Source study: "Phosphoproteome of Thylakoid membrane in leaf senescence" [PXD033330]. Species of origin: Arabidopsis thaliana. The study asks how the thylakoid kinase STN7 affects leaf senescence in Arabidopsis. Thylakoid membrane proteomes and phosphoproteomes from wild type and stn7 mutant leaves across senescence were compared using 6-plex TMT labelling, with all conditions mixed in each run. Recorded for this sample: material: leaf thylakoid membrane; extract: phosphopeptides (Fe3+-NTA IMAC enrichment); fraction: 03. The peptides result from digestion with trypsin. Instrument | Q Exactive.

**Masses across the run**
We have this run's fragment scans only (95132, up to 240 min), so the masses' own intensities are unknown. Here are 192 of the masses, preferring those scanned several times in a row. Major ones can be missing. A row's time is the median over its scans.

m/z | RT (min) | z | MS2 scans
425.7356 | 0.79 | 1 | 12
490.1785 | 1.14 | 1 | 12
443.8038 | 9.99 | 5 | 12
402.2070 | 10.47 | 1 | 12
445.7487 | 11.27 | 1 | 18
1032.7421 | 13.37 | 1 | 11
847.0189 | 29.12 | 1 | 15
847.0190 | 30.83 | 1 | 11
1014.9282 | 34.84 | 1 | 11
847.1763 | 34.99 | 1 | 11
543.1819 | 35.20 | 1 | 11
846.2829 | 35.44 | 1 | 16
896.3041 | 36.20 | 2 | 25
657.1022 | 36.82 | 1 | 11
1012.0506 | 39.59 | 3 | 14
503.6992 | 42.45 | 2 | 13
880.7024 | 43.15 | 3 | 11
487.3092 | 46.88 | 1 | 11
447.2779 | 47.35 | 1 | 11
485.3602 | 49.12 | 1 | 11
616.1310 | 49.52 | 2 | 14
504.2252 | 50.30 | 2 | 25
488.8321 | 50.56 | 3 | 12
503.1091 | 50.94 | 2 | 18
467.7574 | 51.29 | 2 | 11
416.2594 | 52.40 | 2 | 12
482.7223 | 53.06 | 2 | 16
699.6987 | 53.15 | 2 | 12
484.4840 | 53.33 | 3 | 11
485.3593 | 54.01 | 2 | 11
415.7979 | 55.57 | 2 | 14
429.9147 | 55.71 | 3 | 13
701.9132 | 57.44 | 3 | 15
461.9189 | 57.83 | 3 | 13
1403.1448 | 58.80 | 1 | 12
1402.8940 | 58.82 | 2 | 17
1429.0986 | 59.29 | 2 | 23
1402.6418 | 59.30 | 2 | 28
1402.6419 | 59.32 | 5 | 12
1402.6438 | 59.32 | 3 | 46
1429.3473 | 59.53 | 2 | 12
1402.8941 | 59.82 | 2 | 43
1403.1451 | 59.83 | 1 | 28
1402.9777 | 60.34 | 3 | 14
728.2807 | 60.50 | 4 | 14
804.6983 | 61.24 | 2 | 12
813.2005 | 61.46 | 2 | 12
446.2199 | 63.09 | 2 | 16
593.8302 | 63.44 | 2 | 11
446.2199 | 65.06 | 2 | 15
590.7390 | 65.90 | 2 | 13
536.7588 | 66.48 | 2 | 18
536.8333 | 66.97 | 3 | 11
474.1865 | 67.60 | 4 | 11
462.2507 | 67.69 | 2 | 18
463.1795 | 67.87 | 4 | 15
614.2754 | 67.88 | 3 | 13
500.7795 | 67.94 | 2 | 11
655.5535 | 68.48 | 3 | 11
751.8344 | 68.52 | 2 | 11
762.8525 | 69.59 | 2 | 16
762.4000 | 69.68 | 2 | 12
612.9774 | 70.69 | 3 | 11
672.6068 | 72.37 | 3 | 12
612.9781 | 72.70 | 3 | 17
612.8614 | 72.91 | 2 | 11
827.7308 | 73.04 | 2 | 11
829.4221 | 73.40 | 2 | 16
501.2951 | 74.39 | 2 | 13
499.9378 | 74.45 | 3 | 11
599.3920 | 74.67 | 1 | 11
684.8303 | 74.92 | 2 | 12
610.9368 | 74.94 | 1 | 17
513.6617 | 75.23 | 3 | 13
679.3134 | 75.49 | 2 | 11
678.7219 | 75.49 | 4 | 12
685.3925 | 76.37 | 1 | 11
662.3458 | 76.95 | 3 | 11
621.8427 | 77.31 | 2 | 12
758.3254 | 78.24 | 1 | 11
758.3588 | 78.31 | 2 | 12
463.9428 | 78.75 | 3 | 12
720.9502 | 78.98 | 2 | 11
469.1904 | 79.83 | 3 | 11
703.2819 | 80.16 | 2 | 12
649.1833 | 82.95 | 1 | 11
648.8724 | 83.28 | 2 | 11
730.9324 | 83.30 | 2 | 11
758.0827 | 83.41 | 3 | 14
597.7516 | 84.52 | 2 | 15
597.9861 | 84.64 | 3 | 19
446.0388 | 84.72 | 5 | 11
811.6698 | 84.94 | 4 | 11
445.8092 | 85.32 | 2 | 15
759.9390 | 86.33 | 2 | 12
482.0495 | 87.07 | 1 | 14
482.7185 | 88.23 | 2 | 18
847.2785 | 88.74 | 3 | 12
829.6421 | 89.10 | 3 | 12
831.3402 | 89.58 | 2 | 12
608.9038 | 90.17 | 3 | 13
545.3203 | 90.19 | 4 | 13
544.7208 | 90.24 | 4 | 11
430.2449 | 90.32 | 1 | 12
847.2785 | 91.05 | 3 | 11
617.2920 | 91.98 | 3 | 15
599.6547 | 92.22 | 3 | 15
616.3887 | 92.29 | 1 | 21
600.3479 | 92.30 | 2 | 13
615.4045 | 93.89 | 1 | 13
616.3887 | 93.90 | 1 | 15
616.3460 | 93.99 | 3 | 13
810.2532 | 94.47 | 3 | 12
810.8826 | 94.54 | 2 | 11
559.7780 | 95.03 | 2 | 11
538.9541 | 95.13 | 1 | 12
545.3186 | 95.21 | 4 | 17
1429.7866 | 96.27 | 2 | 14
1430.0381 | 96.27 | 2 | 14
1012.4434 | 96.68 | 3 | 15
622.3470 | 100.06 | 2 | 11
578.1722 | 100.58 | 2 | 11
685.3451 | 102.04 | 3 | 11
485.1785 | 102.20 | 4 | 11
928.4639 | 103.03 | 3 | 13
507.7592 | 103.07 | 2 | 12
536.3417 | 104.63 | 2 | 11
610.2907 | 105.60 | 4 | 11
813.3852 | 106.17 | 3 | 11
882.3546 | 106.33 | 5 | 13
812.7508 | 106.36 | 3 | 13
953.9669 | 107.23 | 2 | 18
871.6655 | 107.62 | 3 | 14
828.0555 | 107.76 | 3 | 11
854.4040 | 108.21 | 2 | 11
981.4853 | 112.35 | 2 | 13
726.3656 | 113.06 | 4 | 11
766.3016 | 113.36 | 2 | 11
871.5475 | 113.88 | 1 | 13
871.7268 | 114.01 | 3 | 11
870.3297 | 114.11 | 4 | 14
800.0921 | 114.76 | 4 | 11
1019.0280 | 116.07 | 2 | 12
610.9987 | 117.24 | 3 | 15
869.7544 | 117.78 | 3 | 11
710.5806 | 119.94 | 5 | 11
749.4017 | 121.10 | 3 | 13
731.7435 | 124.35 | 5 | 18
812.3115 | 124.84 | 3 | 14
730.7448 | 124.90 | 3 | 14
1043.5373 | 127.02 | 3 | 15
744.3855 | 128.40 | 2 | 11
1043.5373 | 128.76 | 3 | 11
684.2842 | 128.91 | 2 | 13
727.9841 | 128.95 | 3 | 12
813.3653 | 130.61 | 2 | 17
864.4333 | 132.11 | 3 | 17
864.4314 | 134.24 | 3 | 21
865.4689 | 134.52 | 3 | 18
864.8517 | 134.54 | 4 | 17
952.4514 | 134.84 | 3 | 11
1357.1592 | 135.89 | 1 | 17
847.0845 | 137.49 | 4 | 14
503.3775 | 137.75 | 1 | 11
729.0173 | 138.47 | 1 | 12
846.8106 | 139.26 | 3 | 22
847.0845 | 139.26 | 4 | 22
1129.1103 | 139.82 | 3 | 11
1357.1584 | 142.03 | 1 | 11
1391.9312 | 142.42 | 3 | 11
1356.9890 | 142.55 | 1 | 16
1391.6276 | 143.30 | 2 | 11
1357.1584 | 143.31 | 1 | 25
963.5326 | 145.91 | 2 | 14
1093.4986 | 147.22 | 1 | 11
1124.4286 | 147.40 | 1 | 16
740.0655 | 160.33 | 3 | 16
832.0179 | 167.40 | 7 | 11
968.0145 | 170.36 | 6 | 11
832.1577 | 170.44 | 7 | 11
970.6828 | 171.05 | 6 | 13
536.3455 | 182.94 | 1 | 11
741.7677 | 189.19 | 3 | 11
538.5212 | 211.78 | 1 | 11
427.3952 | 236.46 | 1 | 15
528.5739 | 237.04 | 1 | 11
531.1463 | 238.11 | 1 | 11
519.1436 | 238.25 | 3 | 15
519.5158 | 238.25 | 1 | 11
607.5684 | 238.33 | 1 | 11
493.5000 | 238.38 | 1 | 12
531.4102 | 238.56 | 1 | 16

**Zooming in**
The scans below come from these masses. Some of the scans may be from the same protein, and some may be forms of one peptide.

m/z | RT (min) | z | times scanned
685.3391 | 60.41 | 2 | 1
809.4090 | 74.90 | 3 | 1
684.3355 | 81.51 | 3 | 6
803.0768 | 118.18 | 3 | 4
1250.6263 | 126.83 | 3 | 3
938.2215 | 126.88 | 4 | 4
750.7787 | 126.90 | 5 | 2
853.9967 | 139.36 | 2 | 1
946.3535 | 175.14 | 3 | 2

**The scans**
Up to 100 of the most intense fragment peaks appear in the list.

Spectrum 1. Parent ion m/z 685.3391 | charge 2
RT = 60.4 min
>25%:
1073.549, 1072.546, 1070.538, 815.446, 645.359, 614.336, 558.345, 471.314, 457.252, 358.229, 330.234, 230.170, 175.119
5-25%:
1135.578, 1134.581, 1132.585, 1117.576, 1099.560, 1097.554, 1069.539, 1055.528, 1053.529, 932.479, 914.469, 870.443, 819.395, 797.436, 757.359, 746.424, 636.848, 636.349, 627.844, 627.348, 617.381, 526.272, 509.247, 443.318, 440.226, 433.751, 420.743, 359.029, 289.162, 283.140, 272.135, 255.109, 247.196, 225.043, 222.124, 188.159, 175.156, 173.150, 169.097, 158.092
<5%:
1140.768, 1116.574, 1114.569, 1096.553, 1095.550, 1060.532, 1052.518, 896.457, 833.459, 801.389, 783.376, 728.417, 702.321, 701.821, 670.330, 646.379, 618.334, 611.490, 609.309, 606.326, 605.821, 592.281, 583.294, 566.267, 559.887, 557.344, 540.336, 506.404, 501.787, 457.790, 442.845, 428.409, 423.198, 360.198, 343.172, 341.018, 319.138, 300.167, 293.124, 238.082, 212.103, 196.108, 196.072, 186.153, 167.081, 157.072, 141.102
Call: (tmt)-QISSTS(ph)PANR (prob. 98%)
From: Protein TIME FOR COFFEE (TIC, Q94KE2)
Assigned peaks:
  457.252 y4
  358.229 b1
  230.170 tag ion
  175.119 y1
  330.234 a1
  558.345 b3
  471.314 b2
  815.446 b6-98
  272.135 y2-17
  440.226 y4-17
  636.848 prec-98(2+) M+1
  443.318 a2
  636.349 prec-98(2+)
  158.092 y1-17
  289.162 y2
  283.140 internal PAN
  526.272 y5-98
  169.097 internal PA
  914.469 y9-98
  746.424 b5
  728.417 b5-18
  141.102 internal PA-28
  801.389 y8-98
  343.172 y3-17
  540.336 b3-18
  360.198 y3

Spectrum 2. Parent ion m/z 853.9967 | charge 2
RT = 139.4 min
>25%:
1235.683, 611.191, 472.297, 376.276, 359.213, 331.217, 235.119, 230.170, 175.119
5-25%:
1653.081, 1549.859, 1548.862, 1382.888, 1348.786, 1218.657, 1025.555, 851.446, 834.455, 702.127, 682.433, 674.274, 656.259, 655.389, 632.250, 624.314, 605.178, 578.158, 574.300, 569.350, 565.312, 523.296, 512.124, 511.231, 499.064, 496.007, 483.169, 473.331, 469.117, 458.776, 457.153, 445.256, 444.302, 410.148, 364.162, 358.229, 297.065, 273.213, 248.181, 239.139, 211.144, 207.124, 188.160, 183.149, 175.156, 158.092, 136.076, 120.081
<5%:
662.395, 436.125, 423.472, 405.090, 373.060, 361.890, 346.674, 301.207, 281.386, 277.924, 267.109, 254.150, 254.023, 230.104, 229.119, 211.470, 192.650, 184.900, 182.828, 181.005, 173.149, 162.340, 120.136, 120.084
Call: (tmt)-EIPLPHEFILNR (prob. 99%)
From: Photosystem I P700 chlorophyll a apoprotein A1 (psaA, P56766)
Assigned peaks:
  230.170 tag ion
  359.213 b1
  331.217 a1
  1235.683 y10
  472.297 b2
  175.119 y1
  120.081 F immonium
  682.433 b4
  523.296 b7(2+)
  444.302 a2
  511.231 internal PHEF
  1025.555 y8
  364.162 internal PHE
  569.350 b3
  458.776 b6(2+)
  158.092 y1-17
  1348.786 y11
  1218.657 y10-17
  445.256 internal PLPH
  624.314 internal PHEFI
  574.300 internal PLPHE
  662.395 y5

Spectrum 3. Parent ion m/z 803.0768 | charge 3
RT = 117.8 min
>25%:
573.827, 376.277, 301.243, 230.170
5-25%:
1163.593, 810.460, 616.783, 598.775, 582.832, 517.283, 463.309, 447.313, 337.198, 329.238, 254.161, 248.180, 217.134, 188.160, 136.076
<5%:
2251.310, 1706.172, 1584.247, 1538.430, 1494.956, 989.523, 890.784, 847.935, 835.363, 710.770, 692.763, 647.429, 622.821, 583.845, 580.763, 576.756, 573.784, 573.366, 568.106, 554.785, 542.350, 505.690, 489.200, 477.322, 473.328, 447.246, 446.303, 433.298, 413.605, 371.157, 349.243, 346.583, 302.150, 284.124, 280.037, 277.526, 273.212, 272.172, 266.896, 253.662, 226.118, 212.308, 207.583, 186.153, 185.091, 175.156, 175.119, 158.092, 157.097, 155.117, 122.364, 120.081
Call: (tmt)-VPFGYSPADPRT(ph)PSYSK(tmt) (prob. 85%)
From: Uncharacterized protein F14F8_60 (F14F8_60, Q9LFV8)
Assigned peaks:
  230.170 tag ion
  573.827 y8-98(2+)
  376.277 y1
  301.243 a1
  329.238 b1
  810.460 y5
  136.076 Y immonium
  463.309 y2
  1163.593 b9
  120.081 F immonium
  284.124 internal PAD
  573.366 b3
  302.150 internal PFG
  622.821 y8(2+)
  447.246 y6-98(2+)
  371.157 internal SPAD

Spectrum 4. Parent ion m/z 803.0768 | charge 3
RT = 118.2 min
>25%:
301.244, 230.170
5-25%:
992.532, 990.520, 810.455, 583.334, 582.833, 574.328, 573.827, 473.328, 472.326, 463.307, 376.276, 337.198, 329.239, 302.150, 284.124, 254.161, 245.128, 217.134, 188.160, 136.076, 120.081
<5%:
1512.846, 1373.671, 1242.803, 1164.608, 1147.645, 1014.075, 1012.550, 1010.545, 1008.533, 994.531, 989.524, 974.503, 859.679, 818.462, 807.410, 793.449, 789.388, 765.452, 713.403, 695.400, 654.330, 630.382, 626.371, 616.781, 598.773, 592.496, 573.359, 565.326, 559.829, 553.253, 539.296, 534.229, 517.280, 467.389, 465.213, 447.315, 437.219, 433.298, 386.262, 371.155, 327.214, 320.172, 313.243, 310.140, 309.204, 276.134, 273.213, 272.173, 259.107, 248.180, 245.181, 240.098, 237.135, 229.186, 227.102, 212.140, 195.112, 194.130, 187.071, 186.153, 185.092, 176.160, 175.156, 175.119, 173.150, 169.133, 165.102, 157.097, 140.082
Same precursor as scan 3 and at about the same time. A modification may sit on another residue here, which would move the fragments between the two sites. The peaks in common include scan 3's b1, b3, y1, y2 and y5.
Call: (tmt)-VPFGYS(ph)PADPRTPSYSK(tmt) (prob. 65%); else (tmt)-VPFGYSPADPRT(ph)PSYSK(tmt) (prob. 25%); else (tmt)-VPFGY(ph)SPADPRTPSYSK(tmt) (prob. 5%)
The fragments leave the site open.
From: Uncharacterized protein F14F8_60 (F14F8_60, Q9LFV8)
Assigned peaks for the first candidate:
  230.170 tag ion
  301.244 a1
  329.239 b1
  574.328 y8-18(2+) M+1
  810.455 y5
  573.827 y8-18(2+)
  376.276 y1
  583.334 y8(2+) M+1
  120.081 F immonium
  582.833 y8(2+)
  302.150 internal PFG
  284.124 internal PAD
  136.076 Y immonium
  463.307 y2
  713.403 y4
  793.449 b5
  626.371 y3
  765.452 a5
  630.382 b4
  465.213 internal PFGY
  539.296 internal PRTPS
  573.359 b3

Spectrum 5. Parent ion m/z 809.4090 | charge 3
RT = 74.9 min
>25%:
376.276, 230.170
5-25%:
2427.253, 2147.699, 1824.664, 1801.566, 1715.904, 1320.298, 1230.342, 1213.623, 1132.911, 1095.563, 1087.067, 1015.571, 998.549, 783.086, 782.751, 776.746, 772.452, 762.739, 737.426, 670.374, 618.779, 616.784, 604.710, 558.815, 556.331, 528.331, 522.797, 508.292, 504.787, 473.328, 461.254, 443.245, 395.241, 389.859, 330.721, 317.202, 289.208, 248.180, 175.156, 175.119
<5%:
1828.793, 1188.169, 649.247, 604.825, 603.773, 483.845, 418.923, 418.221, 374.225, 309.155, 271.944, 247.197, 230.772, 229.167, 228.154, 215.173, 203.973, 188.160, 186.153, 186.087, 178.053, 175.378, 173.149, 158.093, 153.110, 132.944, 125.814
Call: (tmt)-SGS(ph)IGGAATANNTPEEQRK(tmt) (prob. 85%); else (tmt)-SGSIGGAAT(ph)ANNTPEEQRK(tmt) (prob. 10%)
The fragments leave the site open.
From: Protein TIME FOR COFFEE (TIC, Q94KE2)
Assigned peaks for the first candidate:
  230.170 tag ion
  376.276 y1
  443.245 b3-98
  670.374 b6-98
  776.746 prec-98(3+)
  1015.571 y6
  508.292 y6(2+)
  556.331 b4-98
  317.202 b1
  1715.904 y14
  289.208 a1
  558.815 y7(2+)
  330.721 y3(2+)
  772.452 y4-17
  1213.623 y8-17
  395.241 y4(2+)
  998.549 y6-17
  374.225 b2
  186.087 internal GGA

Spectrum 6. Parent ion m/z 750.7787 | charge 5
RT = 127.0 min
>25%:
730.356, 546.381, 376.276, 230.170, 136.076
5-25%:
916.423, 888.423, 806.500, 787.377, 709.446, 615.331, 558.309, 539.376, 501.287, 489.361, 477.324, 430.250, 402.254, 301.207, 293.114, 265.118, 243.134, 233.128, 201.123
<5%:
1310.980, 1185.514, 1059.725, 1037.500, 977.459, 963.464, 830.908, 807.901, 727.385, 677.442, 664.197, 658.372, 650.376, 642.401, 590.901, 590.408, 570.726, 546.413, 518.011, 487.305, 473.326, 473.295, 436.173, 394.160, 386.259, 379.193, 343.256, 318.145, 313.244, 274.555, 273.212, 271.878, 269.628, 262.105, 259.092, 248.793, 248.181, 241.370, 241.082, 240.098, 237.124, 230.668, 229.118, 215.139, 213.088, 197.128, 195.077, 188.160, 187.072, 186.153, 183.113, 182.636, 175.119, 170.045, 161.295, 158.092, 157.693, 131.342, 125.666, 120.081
Call: (tmt)-AEAGGDGEEEEK(tmt)YETYEIEVEQPYGLK(tmt) (prob. 99%)
From: Protein MET1, chloroplastic (MET1, Q94BS2)
Assigned peaks:
  230.170 tag ion
  376.276 y1
  136.076 Y immonium
  546.381 y3
  730.356 b6
  430.250 b2
  806.500 y5
  787.377 b7
  558.309 b4
  293.114 internal YE
  709.446 y4
  615.331 b5
  301.207 b1
  501.287 b3
  888.423 a8
  916.423 b8
  265.118 internal TY
  243.134 internal EI
  201.123 internal EV-28
  402.254 a2
  489.361 y2
  237.124 internal TY-28
  473.295 a3
  487.305 internal EK(tmt)
  394.160 internal YET
  215.139 internal EI-28
  318.145 internal PYG
  650.376 internal EK(tmt)Y
  273.212 a1
  187.072 internal GE
  241.082 internal EE-18
  830.908 b12(2+)
  229.118 internal EV
  259.092 internal EE

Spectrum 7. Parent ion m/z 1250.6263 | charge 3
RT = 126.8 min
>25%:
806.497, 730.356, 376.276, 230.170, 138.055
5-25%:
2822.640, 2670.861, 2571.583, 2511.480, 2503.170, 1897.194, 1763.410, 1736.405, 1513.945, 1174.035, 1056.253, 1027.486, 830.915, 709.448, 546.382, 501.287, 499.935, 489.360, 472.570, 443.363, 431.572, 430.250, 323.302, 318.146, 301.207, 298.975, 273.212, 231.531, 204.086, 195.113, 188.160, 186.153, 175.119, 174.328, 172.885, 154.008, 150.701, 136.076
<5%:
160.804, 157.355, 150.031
The same neutral mass as scan 6, in a different charge state and at about the same time. The peaks in common include that scan's b3, b6, b12(2+), y1, y2, y3, y4 and y5.
Call: (tmt)-AEAGGDGEEEEK(tmt)YETYEIEVEQPYGLK(tmt) (prob. 90%)
From: Protein MET1, chloroplastic (MET1, Q94BS2)
Assigned peaks:
  230.170 tag ion
  806.497 y5
  730.356 b6
  376.276 y1
  489.360 y2
  273.212 a1
  430.250 b2
  546.382 y3
  1027.486 b15(2+)
  830.915 b12(2+)
  501.287 b3
  709.448 y4
  301.207 b1
  136.076 Y immonium
  318.146 internal PYG

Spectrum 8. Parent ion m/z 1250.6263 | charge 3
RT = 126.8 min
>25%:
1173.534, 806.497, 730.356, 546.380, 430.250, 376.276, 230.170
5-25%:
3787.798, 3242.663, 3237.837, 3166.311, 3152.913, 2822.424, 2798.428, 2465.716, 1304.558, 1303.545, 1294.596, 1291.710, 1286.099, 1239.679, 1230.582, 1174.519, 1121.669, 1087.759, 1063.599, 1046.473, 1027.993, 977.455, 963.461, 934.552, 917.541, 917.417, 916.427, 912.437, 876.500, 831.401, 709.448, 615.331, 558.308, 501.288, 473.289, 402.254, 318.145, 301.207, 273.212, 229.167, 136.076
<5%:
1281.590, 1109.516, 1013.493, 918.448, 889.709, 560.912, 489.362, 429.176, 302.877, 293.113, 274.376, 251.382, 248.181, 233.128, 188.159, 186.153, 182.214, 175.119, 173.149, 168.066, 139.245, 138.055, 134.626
The same precursor as scan 7 and at about the same time. Recurring here: that scan's b2, b3, b6, y1, y2, y3, y4 and y5.
Call: (tmt)-AEAGGDGEEEEK(tmt)YETYEIEVEQPYGLK(tmt) (prob. 99%)
From: Protein MET1, chloroplastic (MET1, Q94BS2)
Assigned peaks:
  230.170 tag ion
  806.497 y5
  376.276 y1
  730.356 b6
  430.250 b2
  546.380 y3
  1173.534 b17(2+)
  301.207 b1
  273.212 a1
  402.254 a2
  1294.596 b19(2+)
  1063.599 y7
  709.448 y4
  934.552 y6
  501.288 b3
  912.437 b13(2+)
  318.145 internal PYG
  1286.099 b19-17(2+)
  136.076 Y immonium
  1304.558 b11 M+1
  1303.545 b11
  615.331 b5
  558.308 b4
  916.427 b8
  473.289 a3
  1291.710 y9
  489.362 y2
  293.113 internal YE

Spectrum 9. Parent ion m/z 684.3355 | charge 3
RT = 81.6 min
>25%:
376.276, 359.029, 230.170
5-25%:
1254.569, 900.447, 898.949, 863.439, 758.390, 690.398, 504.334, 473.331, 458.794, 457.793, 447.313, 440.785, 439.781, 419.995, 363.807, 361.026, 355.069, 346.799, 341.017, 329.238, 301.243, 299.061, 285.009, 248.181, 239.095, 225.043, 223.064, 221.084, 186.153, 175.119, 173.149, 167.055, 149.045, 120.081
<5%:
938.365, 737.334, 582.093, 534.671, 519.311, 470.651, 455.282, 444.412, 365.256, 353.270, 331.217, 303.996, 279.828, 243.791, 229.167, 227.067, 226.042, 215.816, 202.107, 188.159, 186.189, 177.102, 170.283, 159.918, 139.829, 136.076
Call: (tmt)-VES(ph)SSGFRSDGEGAK(tmt) (prob. 25%); else (tmt)-VESS(ph)SGFRSDGEGAK(tmt) (prob. 25%); else (tmt)-VESSS(ph)GFRSDGEGAK(tmt) (prob. 20%); else (tmt)-VESSSGFRS(ph)DGEGAK(tmt) (prob. 20%)
The fragments leave the site open.
From: Protein TIME FOR COFFEE (TIC, Q94KE2)
Assigned peaks for the first candidate:
  230.170 tag ion
  376.276 y1
  301.243 a1
  120.081 F immonium
  329.238 b1
  504.334 y3
  690.398 y5
  758.390 b6-98
  447.313 y2

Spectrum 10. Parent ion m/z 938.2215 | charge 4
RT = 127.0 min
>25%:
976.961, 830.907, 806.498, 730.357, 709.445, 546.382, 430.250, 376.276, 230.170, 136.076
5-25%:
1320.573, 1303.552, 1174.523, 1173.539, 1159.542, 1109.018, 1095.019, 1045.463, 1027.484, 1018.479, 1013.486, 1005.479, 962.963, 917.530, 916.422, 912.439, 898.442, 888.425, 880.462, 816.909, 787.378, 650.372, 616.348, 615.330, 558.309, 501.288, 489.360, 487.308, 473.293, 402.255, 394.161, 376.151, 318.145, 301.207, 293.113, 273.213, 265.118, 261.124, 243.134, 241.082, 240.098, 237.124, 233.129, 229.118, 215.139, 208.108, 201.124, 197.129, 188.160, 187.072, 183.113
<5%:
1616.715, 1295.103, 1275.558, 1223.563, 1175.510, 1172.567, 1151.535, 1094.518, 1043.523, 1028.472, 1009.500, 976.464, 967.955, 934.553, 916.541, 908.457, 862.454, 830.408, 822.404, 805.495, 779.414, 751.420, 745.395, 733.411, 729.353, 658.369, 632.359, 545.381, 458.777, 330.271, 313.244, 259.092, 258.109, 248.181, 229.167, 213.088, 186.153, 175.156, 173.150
Same neutral mass as scan 7, at another charge and at about the same time. Recurring here: that scan's b6, b12(2+), b15(2+), y1, y2, y3, y4 and y5.
Call: (tmt)-AEAGGDGEEEEK(tmt)YETYEIEVEQPYGLK(tmt) (prob. 99%)
From: Protein MET1, chloroplastic (MET1, Q94BS2)
Assigned peaks:
  230.170 tag ion
  806.498 y5
  546.382 y3
  376.276 y1
  730.357 b6
  136.076 Y immonium
  709.445 y4
  430.250 b2
  830.907 b12(2+)
  976.961 b14(2+)
  787.378 b7
  916.422 b8
  233.129 internal PY-28
  489.360 y2
  501.288 b3
  1173.539 b17(2+)
  1018.479 b15-18(2+)
  301.207 b1
  558.309 b4
  1027.484 b15(2+)
  615.330 b5
  318.145 internal PYG
  1045.463 b9
  237.124 internal TY-28
  917.530 y6-17
  201.124 internal EV-28
  293.113 internal YE
  912.439 b13(2+)
  402.255 a2
  273.213 a1
  265.118 internal TY
  1303.552 b11
  243.134 internal EI
  215.139 internal EI-28
  1109.018 b16(2+)
  240.098 internal EQ-18
  229.118 internal EV
  888.425 a8
  487.308 internal EK(tmt)
  241.082 internal EE-18
  650.372 internal EK(tmt)Y
  473.293 a3
  394.161 internal YET
  261.124 internal PY
  616.348 internal EEK(tmt)
  376.151 internal YET-18
  187.072 internal GE
  779.414 internal EEK(tmt)Y
  745.395 internal EEEK(tmt)
  258.109 internal EQ
  259.092 internal EE
  751.420 internal K(tmt)YET
  934.553 y6
  632.359 internal EK(tmt)Y-18
  967.955 b14-18(2+)
  1275.558 a11

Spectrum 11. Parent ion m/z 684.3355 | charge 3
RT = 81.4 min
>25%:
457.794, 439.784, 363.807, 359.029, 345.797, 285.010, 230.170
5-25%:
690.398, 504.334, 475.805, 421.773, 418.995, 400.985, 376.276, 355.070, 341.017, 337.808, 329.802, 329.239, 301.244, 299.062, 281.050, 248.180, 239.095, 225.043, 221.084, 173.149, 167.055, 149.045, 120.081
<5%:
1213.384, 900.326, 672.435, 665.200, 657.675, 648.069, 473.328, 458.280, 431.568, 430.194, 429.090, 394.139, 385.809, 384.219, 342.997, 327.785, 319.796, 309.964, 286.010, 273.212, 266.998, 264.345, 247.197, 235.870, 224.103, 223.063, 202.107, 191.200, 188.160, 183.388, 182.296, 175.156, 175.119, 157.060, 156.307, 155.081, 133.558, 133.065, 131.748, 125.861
Call: (tmt)-VES(ph)SSGFRSDGEGAK(tmt) (prob. 30%); else (tmt)-VESS(ph)SGFRSDGEGAK(tmt) (prob. 20%); else (tmt)-VESSS(ph)GFRSDGEGAK(tmt) (prob. 20%); else (tmt)-VESSSGFRS(ph)DGEGAK(tmt) (prob. 20%)
The fragments leave the site open.
From: Protein TIME FOR COFFEE (TIC, Q94KE2)
Assigned peaks for the first candidate:
  230.170 tag ion
  376.276 y1
  690.398 y5
  120.081 F immonium
  301.244 a1
  329.239 b1
  504.334 y3
  458.280 b2

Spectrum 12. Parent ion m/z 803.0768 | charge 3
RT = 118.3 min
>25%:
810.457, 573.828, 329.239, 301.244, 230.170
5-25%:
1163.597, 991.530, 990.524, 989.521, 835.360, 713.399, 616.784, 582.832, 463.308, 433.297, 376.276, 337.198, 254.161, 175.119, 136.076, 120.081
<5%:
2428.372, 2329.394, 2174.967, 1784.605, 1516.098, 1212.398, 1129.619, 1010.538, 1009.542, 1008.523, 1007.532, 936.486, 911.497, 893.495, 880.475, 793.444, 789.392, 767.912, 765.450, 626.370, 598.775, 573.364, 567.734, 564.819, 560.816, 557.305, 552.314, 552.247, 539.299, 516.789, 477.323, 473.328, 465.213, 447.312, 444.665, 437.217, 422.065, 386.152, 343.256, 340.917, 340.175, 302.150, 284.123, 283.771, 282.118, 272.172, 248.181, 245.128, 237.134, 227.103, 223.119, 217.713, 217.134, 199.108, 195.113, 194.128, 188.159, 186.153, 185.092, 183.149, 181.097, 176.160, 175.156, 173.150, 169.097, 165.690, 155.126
Same precursor as scan 3. Shared peaks include that scan's b1, b3, b9, y1, y2 and y5.
Call: (tmt)-VPFGYSPADPRT(ph)PSYSK(tmt) (prob. 95%)
From: Uncharacterized protein F14F8_60 (F14F8_60, Q9LFV8)
Assigned peaks:
  230.170 tag ion
  573.828 y8-98(2+)
  301.244 a1
  810.457 y5
  329.239 b1
  376.276 y1
  463.308 y2
  1163.597 b9
  120.081 F immonium
  713.399 y4
  136.076 Y immonium
  302.150 internal PFG
  552.247 internal PFGYS
  284.123 internal PAD
  893.495 y6-98
  793.444 b5
  626.370 y3
  765.450 a5
  880.475 b6
  573.364 b3
  465.213 internal PFGY

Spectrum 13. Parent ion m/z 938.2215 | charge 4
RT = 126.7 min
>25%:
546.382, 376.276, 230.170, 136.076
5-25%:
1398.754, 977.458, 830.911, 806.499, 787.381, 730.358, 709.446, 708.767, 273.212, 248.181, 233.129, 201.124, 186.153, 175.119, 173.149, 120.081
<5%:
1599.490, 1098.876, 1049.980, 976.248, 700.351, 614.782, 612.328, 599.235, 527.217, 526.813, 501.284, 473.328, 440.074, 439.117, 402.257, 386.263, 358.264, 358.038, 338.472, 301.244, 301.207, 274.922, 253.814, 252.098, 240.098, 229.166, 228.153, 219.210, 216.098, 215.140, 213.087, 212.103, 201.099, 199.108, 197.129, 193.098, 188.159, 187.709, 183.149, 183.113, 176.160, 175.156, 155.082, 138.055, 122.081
The same precursor as scan 10 and at about the same time. Shared peaks include scan 10's b3, b6, b7, b12(2+), y1, y3, y4 and y5.
Call: (tmt)-AEAGGDGEEEEK(tmt)YETYEIEVEQPYGLK(tmt) (prob. 90%)
From: Protein MET1, chloroplastic (MET1, Q94BS2)
Assigned peaks:
  230.170 tag ion
  376.276 y1
  136.076 Y immonium
  546.382 y3
  806.499 y5
  730.358 b6
  830.911 b12(2+)
  709.446 y4
  273.212 a1
  787.381 b7
  402.257 a2
  501.284 b3
  301.207 b1
  358.264 y1-18

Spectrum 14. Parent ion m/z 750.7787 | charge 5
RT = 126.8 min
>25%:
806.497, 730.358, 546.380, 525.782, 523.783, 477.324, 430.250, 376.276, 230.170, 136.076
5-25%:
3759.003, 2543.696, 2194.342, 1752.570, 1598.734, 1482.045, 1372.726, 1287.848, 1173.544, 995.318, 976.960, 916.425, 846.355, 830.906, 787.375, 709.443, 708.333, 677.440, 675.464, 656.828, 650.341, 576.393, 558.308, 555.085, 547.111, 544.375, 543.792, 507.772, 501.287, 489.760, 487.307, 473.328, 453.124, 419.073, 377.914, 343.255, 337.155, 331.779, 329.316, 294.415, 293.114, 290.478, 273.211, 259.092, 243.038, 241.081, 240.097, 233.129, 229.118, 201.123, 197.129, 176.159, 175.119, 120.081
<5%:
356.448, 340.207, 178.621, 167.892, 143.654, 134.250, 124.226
Same precursor as scan 6 and at about the same time. The peaks in common include scan 6's b6, b7, b8, b12(2+), y1, y3, y4 and y5.
Call: (tmt)-AEAGGDGEEEEK(tmt)YETYEIEVEQPYGLK(tmt) (prob. 99%)
From: Protein MET1, chloroplastic (MET1, Q94BS2)
Assigned peaks:
  230.170 tag ion
  376.276 y1
  546.380 y3
  806.497 y5
  136.076 Y immonium
  730.358 b6
  430.250 b2
  709.443 y4
  830.906 b12(2+)
  916.425 b8
  787.375 b7
  501.287 b3
  558.308 b4
  1173.544 b17(2+)
  976.960 b14(2+)
  201.123 internal EV-28
  241.081 internal EE-18
  487.307 internal EK(tmt)
  229.118 internal EV
  273.211 a1
  293.114 internal YE
  259.092 internal EE

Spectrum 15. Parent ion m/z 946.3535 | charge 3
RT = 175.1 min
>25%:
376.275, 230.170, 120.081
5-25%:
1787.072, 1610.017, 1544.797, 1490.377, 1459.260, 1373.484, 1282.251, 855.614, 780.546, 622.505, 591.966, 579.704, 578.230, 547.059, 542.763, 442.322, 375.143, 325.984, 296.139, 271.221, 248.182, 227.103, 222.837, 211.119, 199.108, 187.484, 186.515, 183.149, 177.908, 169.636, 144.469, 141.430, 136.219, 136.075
Call: no reliable match

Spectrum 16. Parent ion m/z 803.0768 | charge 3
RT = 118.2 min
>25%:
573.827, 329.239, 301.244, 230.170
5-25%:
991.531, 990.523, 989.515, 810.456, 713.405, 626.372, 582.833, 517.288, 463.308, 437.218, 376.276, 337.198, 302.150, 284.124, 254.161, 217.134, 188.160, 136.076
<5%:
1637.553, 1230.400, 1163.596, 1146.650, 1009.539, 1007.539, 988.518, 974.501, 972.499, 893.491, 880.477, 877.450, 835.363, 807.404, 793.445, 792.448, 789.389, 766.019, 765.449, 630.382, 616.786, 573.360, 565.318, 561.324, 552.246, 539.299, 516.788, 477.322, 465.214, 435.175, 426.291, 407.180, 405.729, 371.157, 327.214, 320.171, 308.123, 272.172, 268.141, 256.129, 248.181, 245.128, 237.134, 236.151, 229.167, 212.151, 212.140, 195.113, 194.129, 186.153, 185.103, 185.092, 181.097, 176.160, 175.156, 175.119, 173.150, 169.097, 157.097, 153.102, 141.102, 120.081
Same precursor as scan 3 and at about the same time. The peaks in common include that scan's b1, b3, b9, y1, y2 and y5.
Call: (tmt)-VPFGYSPADPRT(ph)PSYSK(tmt) (prob. 99%)
From: Uncharacterized protein F14F8_60 (F14F8_60, Q9LFV8)
Assigned peaks:
  230.170 tag ion
  301.244 a1
  573.827 y8-98(2+)
  329.239 b1
  810.456 y5
  376.276 y1
  463.308 y2
  302.150 internal PFG
  284.124 internal PAD
  136.076 Y immonium
  713.405 y4
  626.372 y3
  120.081 F immonium
  1163.596 b9
  371.157 internal SPAD
  630.382 b4
  793.445 b5
  573.360 b3
  1146.650 y8-98
  765.449 a5
  880.477 b6
  552.246 internal PFGYS
  792.448 y5-18
  465.214 internal PFGY
  893.491 y6-98
  435.175 internal PRT(ph)
  308.123 internal GYS
  256.129 internal SPA
  405.729 y5(2+)
  426.291 b2

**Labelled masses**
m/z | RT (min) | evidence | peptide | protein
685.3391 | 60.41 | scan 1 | (tmt)-QISSTS(ph)PANR | TIC
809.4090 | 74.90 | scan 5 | (tmt)-SGS(ph)IGGAATANNTPEEQRK(tmt) (site uncertain) | TIC
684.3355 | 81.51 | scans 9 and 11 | (tmt)-VES(ph)SSGFRSDGEGAK(tmt) (site uncertain) | TIC
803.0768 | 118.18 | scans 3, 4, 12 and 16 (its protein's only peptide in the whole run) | (tmt)-VPFGYSPADPRT(ph)PSYSK(tmt) | Uncharacterized protein F14F8_60 (Q9LFV8) (rests on one peptide)
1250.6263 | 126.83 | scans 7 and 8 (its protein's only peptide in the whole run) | (tmt)-AEAGGDGEEEEK(tmt)YETYEIEVEQPYGLK(tmt) | MET1 (rests on one peptide)
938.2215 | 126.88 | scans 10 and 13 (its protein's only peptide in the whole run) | (tmt)-AEAGGDGEEEEK(tmt)YETYEIEVEQPYGLK(tmt) | MET1 (rests on one peptide)
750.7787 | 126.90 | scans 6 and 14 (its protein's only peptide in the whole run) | (tmt)-AEAGGDGEEEEK(tmt)YETYEIEVEQPYGLK(tmt) | MET1 (rests on one peptide)
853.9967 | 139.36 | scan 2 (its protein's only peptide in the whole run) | (tmt)-EIPLPHEFILNR | psaA (rests on one peptide)
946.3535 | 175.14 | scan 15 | not assigned | -

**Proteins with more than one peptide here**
- Scans 1, 5, 9 and 11: 3 peptides of Protein TIME FOR COFFEE (TIC, Q94KE2). These scans cover residues 242-251, 465-479 and 1093-1111 of its 1550 residues.